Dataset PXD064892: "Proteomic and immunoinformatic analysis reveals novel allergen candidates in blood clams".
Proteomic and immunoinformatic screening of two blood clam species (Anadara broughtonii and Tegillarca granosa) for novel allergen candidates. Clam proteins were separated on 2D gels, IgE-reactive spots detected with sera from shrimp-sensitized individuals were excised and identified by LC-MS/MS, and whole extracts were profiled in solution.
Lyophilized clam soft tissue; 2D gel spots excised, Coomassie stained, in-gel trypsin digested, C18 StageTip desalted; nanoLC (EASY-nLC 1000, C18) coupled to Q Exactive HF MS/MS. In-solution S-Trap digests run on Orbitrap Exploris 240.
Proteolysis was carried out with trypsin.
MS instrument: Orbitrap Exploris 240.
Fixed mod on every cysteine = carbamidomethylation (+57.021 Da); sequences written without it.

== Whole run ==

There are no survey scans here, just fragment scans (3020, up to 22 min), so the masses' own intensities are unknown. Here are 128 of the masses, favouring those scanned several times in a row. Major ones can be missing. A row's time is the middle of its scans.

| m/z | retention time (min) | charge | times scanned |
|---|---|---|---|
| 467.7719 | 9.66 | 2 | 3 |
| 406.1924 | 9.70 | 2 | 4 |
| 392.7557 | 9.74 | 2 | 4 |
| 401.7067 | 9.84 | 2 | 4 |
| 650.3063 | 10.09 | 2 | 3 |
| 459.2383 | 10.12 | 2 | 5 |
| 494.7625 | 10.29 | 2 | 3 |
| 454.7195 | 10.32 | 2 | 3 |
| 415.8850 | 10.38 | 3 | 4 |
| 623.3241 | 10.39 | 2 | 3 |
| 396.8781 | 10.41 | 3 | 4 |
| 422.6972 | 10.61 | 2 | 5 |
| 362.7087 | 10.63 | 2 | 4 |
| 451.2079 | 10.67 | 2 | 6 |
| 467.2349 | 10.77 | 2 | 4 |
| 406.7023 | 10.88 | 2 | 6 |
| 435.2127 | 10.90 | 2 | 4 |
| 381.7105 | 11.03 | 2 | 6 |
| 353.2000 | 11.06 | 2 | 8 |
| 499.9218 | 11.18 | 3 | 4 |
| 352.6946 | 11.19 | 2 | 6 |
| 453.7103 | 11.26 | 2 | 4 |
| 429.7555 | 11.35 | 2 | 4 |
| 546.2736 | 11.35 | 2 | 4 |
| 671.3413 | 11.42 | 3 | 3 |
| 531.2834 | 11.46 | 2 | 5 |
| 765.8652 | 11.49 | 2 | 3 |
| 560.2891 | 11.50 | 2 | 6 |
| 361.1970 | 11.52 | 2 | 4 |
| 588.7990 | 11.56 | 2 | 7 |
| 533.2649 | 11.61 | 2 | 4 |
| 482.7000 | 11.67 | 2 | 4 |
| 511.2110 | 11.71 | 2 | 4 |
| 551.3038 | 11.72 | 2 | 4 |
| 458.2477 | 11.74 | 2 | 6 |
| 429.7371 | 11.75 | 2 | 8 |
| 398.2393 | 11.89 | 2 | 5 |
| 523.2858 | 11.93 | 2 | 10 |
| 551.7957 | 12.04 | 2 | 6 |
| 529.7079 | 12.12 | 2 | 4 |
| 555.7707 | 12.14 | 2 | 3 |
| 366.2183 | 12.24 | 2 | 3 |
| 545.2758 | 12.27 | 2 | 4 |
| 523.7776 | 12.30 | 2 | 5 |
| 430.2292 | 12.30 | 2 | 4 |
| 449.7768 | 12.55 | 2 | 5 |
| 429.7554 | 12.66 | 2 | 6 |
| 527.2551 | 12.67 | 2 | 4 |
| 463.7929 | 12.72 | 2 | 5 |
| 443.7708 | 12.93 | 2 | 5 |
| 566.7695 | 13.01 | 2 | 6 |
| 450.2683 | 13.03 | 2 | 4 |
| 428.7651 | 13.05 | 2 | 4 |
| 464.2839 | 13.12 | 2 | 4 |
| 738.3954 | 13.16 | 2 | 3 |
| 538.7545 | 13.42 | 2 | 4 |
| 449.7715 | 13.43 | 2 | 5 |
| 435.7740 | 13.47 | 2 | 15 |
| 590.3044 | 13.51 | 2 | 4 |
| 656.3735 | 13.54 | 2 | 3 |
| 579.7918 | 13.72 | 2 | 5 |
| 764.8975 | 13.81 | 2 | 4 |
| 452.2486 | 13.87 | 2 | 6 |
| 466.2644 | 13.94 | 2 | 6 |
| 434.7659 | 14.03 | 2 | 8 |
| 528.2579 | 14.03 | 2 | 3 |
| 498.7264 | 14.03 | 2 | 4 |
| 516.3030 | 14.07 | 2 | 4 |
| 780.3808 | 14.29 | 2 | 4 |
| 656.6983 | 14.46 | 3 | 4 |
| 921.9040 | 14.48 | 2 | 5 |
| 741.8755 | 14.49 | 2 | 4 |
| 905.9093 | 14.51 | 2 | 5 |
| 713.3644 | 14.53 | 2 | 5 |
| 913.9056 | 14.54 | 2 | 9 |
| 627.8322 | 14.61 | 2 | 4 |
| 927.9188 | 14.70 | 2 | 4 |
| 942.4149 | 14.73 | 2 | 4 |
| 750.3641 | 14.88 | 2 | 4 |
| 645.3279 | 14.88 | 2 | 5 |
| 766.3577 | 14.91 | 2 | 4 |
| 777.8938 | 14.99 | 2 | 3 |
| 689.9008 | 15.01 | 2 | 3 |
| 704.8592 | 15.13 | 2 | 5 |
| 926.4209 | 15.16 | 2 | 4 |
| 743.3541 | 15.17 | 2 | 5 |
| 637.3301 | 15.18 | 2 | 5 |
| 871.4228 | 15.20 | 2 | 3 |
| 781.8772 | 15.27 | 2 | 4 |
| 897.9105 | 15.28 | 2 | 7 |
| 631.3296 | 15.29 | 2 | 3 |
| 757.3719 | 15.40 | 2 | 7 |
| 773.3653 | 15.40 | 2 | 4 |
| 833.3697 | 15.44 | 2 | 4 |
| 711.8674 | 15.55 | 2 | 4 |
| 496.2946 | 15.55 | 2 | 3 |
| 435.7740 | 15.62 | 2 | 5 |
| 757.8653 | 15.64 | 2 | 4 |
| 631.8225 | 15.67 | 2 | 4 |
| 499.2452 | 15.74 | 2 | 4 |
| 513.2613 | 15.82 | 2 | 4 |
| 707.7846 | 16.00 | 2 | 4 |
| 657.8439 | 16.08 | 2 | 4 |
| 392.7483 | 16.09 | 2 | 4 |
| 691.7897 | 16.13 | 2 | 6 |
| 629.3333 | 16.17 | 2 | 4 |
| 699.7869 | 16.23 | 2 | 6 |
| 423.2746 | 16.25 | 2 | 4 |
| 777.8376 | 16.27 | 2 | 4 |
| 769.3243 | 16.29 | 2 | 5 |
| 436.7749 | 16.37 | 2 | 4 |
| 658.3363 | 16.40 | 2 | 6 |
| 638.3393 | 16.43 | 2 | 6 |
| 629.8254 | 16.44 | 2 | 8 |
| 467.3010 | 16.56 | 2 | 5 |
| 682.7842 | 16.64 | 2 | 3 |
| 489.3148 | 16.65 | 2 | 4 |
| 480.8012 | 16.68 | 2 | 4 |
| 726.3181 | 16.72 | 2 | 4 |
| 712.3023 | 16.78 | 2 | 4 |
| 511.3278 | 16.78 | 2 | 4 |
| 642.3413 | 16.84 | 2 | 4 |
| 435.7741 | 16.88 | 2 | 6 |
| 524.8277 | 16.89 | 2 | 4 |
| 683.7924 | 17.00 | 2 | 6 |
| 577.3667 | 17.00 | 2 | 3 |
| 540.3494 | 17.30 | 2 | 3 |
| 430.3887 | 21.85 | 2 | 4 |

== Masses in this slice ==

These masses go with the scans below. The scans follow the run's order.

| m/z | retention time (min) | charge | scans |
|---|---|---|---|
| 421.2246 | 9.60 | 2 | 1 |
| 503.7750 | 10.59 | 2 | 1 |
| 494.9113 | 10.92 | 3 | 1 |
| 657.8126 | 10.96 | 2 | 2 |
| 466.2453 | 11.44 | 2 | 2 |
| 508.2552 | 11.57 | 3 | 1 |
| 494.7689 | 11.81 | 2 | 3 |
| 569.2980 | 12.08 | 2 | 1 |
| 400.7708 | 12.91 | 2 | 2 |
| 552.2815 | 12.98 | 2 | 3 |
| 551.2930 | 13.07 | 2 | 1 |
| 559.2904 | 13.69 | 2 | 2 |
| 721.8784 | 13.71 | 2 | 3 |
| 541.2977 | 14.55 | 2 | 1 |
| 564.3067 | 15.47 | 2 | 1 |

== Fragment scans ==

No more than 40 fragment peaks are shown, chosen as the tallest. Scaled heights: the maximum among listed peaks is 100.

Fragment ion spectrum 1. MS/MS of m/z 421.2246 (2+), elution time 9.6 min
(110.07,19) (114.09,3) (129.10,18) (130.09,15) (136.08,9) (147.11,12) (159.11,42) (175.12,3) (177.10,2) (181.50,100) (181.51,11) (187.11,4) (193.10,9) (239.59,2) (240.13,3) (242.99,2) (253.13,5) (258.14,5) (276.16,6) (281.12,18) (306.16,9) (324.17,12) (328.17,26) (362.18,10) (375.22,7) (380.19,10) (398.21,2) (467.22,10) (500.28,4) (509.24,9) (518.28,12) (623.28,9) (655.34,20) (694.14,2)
Fragment matches:
110.07	Imm-H
129.10	y1-H2O
130.09	y1-NH3
147.11	y1
159.11	a2
187.11	b2
253.13	internal HE[+14.0157]-CO
258.14	y2-H2O
276.16	y2
281.12	internal HE[+14.0157]
306.16	b3-H2O
324.17	b3
328.17	y5++
362.18	internal VHE[+14.0157]-H2O
375.22	y3
380.19	internal VHE[+14.0157]
467.22	b4
500.28	y4-H2O
509.24	internal HE[+14.0157]VE
518.28	y4
655.34	y5
Leading candidate: SVHE[+14.0157]VEK, probability 90%

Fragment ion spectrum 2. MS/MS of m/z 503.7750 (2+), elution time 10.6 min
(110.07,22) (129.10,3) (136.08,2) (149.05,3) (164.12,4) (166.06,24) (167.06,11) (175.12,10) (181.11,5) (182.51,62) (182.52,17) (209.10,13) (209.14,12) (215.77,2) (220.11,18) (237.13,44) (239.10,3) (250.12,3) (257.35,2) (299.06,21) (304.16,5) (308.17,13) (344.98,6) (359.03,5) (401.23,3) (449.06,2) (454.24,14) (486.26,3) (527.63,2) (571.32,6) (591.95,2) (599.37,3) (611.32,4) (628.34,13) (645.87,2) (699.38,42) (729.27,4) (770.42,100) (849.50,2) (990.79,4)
Fragment matches:
110.07	Imm-H
175.12	y1
181.11	internal HA-CO
209.10	internal HA
209.14	a2
237.13	b2
304.16	y2
308.17	b3
454.24	y9++
571.32	y5
611.32	y6-NH3
628.34	y6
699.38	y7
770.42	y8
Leading candidate: VHAAGPGLER, probability 99%

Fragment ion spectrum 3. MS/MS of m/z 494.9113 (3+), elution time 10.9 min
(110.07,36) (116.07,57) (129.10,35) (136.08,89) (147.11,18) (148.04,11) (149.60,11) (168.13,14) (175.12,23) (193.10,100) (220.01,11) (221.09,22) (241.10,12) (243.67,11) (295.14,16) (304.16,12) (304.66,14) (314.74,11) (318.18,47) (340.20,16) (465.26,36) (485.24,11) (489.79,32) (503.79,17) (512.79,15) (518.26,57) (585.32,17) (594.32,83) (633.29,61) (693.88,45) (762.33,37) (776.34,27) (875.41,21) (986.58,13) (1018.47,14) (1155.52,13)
Fragment matches:
110.07	Imm-H
175.12	y1
304.16	y2
304.66	b5++
465.26	b4
633.29	y5
762.33	y6
875.41	y7
1018.47	y8
1155.52	y9
Leading candidate: KAQHE[+14.0157]LEEAEER, probability 90%

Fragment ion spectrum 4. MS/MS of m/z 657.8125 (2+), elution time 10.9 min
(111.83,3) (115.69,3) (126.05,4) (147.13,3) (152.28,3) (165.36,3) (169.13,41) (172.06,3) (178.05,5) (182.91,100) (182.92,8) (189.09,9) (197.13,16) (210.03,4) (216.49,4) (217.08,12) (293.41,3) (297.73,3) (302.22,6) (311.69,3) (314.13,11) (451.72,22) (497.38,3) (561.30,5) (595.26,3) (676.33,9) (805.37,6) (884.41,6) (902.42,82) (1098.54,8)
Fragment matches:
169.13	internal PV-CO
189.09	a2
197.13	internal PV
217.08	b2
314.13	b3
451.72	y9++
561.30	y6
676.33	y7
805.37	y8
884.41	y9-H2O
902.42	y9
1098.54	y11
Leading candidate: SEPVPEDNSGGVK, probability 99%

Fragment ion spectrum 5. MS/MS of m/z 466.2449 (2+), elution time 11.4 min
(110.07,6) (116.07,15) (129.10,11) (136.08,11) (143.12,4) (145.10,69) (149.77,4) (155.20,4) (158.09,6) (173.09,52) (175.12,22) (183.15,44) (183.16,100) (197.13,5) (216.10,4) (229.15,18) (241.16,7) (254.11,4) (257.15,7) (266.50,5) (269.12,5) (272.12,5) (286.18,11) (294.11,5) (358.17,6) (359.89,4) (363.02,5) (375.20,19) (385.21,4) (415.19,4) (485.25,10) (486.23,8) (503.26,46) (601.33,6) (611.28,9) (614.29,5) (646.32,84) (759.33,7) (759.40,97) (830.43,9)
Fragment matches:
145.10	a2
158.09	y1-NH3
173.09	b2
175.12	y1
229.15	internal LE[+14.0157]-CO
254.11	internal E[+14.0157]Q-H2O
257.15	internal LE[+14.0157]
272.12	internal E[+14.0157]Q
286.18	b3
358.17	y3-NH3
375.20	y3
385.21	internal LE[+14.0157]Q
485.25	y4-H2O
486.23	y4-NH3
503.26	y4
646.32	y5
759.40	y6
830.43	y7
Leading candidate: TALE[+14.0157]QAER, probability 90%

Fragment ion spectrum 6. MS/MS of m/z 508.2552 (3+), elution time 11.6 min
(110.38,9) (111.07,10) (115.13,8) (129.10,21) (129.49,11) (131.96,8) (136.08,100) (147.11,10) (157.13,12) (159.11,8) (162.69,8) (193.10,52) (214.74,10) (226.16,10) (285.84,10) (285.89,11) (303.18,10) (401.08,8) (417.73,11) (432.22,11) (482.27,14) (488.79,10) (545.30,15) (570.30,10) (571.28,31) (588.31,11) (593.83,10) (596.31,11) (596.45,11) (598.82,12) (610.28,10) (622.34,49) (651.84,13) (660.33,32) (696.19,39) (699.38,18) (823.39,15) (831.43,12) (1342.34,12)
Fragment matches:
136.08	Imm-Y
303.18	y2
432.22	y3
545.30	y4
571.28	b5
660.33	y5
699.38	b6
823.39	y6
Leading candidate: RLEGDKYDLEQR selected as M+1, probability 90%

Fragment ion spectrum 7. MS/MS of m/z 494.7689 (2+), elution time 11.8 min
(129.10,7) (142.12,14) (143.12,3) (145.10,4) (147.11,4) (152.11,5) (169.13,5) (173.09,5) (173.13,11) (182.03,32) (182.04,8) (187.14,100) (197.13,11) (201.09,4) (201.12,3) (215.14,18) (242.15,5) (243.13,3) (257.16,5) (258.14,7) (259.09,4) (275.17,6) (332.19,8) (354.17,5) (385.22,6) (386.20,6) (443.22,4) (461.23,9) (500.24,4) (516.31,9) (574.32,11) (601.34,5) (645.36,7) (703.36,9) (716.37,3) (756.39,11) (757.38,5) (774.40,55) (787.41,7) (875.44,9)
Fragment matches:
129.10	y1-H2O
145.10	internal TA-CO
147.11	y1
173.09	internal TA
187.14	a2
197.13	b2-H2O
201.09	internal AE
201.12	y2-NH3
215.14	b2
243.13	internal EI
332.19	y3
443.22	y4-H2O
461.23	y4
574.32	y5
703.36	y6
756.39	y7-H2O
757.38	y7-NH3
774.40	y7
875.44	y8
Leading candidate: LTAEIENAK, probability 90%; TIEELQQK, probability 5%

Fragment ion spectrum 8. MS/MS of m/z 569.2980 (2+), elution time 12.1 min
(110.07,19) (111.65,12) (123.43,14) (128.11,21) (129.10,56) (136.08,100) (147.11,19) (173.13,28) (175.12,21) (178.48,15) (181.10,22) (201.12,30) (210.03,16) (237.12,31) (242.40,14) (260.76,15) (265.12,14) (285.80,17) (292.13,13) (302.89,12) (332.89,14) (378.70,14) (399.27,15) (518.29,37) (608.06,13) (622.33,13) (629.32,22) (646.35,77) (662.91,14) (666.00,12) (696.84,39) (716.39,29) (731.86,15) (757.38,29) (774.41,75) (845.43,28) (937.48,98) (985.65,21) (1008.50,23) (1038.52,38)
Fragment matches:
136.08	Imm-Y
173.13	a2
175.12	y1
201.12	b2
237.12	internal TY-CO
265.12	internal TY
292.13	internal YQ
378.70	y6-H2O++
518.29	y4
629.32	y5-NH3
646.35	y5
757.38	y6-NH3
774.41	y6
937.48	y7
1038.52	y8
Leading candidate: VTYQQTVE[+14.0157]R, probability 85%

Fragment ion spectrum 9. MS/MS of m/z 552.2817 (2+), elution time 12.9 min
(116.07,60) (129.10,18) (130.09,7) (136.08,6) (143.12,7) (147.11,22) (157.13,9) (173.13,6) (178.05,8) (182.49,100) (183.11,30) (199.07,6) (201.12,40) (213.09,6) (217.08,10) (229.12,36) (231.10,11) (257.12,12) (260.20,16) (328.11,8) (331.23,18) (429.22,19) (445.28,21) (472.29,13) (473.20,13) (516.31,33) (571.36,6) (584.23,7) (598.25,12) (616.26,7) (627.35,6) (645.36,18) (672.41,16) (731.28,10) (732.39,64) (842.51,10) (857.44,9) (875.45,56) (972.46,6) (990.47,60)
Fragment matches:
129.10	y1-H2O
130.09	y1-NH3
147.11	y1
199.07	internal ES-H2O
201.12	a2
217.08	internal ES
229.12	b2
260.20	y2
331.23	y3
429.22	y8-H2O++
445.28	y4
732.39	y7
857.44	y8-H2O
875.45	y8
972.46	y9-H2O
990.47	y9
Leading candidate: LDE[+14.0157]AESNALK, probability 90%

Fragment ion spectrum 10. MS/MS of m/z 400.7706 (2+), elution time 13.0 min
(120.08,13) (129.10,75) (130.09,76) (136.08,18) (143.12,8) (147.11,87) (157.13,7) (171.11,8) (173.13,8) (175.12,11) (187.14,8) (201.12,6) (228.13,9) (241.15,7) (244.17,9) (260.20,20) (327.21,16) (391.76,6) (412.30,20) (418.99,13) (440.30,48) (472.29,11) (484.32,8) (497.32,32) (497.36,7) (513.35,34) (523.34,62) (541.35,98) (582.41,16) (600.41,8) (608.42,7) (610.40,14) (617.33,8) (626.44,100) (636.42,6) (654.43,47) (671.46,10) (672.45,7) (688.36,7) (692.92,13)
Fragment matches:
129.10	y1-H2O
130.09	y1-NH3
143.12	internal GI-CO
147.11	y1
171.11	internal GI
260.20	y2
327.21	b3
391.76	parent-H2O++
412.30	a4
440.30	b4
513.35	a5
523.34	b5-H2O
541.35	b5
626.44	a6
636.42	b6-H2O
654.43	b6
Leading candidate: RGILTLK, probability 70%

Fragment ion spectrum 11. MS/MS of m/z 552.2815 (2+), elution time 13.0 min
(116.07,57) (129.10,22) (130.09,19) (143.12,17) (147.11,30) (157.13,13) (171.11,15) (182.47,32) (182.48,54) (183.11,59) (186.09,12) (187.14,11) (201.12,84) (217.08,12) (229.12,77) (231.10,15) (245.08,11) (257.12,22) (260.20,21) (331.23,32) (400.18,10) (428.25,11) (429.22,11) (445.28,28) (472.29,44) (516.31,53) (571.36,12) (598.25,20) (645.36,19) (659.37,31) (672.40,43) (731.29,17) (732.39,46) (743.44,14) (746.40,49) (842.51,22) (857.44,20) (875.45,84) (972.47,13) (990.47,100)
Fragment matches:
129.10	y1-H2O
130.09	y1-NH3
147.11	y1
186.09	internal NA
201.12	a2
217.08	internal DE-CO
229.12	b2
231.10	internal E[+14.0157]S
245.08	internal DE
260.20	y2
331.23	y3
428.25	y4-NH3
429.22	y8-H2O++
445.28	y4
746.40	y7
857.44	y8-H2O
875.45	y8
972.47	y9-H2O
990.47	y9
Leading candidate: LDEAE[+14.0157]SNALK, probability 45%; LDE[+14.0157]AESNALK, probability 40%

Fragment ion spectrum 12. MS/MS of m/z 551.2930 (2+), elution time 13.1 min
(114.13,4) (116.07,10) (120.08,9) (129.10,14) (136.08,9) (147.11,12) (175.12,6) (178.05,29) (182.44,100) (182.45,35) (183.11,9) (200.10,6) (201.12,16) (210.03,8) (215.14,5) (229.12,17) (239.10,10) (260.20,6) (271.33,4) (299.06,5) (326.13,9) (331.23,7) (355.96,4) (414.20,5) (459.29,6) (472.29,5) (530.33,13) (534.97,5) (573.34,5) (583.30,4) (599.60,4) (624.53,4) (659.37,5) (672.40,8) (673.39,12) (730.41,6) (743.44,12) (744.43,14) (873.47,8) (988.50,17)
Fragment matches:
129.10	y1-H2O
147.11	y1
201.12	a2
229.12	b2
260.20	y2
331.23	y3
414.20	internal AE[+14.0157]AQ
459.29	y4
530.33	y5
673.39	y6
744.43	y7
873.47	y8
988.50	y9
Leading candidate: LDEAE[+14.0157]AQALK, probability 45%; LDE[+14.0157]AEAQALK, probability 40%

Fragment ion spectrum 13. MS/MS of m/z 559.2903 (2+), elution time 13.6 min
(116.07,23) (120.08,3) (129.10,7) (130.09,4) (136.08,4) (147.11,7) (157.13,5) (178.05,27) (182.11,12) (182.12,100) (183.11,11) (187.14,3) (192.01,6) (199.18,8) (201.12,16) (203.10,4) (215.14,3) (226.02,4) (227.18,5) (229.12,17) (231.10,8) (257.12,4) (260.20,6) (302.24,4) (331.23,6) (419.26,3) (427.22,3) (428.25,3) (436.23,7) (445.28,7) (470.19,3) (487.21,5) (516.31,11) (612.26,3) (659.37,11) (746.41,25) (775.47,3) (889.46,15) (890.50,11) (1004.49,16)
Against scan 9, the neutral mass is about 14.02 Da heavier. Recurring here: scan 9's b2, y1, y2, y3 and y4. Moved by the same mass: that scan's y7 to 746.41, y8 to 889.46, y9 to 1004.49.
Fragment matches:
129.10	y1-H2O
130.09	y1-NH3
147.11	y1
201.12	a2
229.12	b2
260.20	y2
331.23	y3
428.25	y4-NH3
436.23	y8-H2O++
445.28	y4
746.41	y7
889.46	y8
1004.49	y9
Leading candidate: LDE[+14.0157]AE[+14.0157]SNALK, probability 90%

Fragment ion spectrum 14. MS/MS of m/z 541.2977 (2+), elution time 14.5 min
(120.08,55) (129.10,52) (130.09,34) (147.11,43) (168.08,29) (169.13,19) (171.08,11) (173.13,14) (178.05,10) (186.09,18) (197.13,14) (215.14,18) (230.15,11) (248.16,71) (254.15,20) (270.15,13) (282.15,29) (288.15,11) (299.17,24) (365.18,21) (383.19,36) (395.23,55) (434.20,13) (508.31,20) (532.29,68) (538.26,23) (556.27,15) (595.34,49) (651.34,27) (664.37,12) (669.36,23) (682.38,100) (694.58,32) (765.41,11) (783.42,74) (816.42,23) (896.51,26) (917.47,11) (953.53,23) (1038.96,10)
Fragment matches:
120.08	Imm-F
129.10	y1-H2O
130.09	y1-NH3
147.11	y1
168.08	b2-H2O
186.09	b2
197.13	internal LT-H2O
215.14	internal LT
230.15	y2-H2O
248.16	y2
270.15	internal SSL-H2O
282.15	b3-NH3
288.15	internal SSL
299.17	b3
383.19	b4-NH3
395.23	y3
508.31	y4
532.29	parent-H2O++
556.27	b6-H2O
595.34	y5
664.37	y6-H2O
669.36	b7-H2O
682.38	y6
765.41	y7-H2O
783.42	y7
816.42	b8-H2O
896.51	y8
917.47	b9-H2O
953.53	y9
Leading candidate: QGLTSSLFTK, probability 99%

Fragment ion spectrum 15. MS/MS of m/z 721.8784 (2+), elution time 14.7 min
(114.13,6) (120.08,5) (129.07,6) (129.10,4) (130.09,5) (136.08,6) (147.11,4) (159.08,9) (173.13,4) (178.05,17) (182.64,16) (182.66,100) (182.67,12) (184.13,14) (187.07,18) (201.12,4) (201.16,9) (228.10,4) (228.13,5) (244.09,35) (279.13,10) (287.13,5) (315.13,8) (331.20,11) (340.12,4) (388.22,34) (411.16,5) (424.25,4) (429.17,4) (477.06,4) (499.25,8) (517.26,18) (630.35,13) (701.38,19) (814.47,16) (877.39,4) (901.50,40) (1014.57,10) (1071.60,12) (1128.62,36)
Fragment matches:
129.07	internal AG
129.10	y1-H2O
130.09	y1-NH3
147.11	y1
159.08	a2
173.13	internal LS-CO
187.07	b2
201.12	internal LS
228.13	internal GGL
244.09	b3
287.13	a4
315.13	b4
331.20	y3
388.22	y4
411.16	b6-H2O
429.17	b6
499.25	y5-H2O
517.26	y5
630.35	y6
701.38	y7
814.47	y8
901.50	y9
1014.57	y10
1071.60	y11
1128.62	y12
Leading candidate: DAGAGGLSLAIEGPSK, probability 99%

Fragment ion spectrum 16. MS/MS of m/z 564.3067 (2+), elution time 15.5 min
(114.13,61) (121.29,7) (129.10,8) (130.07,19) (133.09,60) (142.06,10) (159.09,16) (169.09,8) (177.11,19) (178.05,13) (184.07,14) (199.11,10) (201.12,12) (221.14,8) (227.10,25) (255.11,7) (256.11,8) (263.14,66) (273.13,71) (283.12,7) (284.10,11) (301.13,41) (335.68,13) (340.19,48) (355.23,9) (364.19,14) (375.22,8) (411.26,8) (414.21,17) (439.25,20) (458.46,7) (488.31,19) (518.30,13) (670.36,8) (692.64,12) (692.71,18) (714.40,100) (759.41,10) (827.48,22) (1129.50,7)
Fragment matches:
129.10	y1-H2O
159.09	Imm-W
273.13	a2
283.12	b2-H2O
284.10	b2-NH3
301.13	b2
340.19	internal IPE
375.22	y3
414.21	b3
439.25	internal PELV
488.31	y4
714.40	y6
827.48	y7
Leading candidate: NWIPELVEK, probability 95%

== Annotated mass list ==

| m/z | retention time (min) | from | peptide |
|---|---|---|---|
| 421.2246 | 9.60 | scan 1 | SVHE[+14.0157]VEK |
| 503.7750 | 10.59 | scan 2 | VHAAGPGLER |
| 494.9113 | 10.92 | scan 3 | KAQHE[+14.0157]LEEAEER |
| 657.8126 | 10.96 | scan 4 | SEPVPEDNSGGVK |
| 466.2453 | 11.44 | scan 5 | TALE[+14.0157]QAER |
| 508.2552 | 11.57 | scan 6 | RLEGDKYDLEQR selected as M+1 |
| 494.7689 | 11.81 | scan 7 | LTAEIENAK |
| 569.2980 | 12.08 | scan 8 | VTYQQTVE[+14.0157]R |
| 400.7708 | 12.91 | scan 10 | RGILTLK (uncertain) |
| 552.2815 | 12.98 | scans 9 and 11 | LDE[+14.0157]AESNALK |
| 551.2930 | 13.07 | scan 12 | LDEAE[+14.0157]AQALK (site uncertain) |
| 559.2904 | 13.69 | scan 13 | LDE[+14.0157]AE[+14.0157]SNALK |
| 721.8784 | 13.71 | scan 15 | DAGAGGLSLAIEGPSK |
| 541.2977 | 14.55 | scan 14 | QGLTSSLFTK |
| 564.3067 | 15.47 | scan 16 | NWIPELVEK |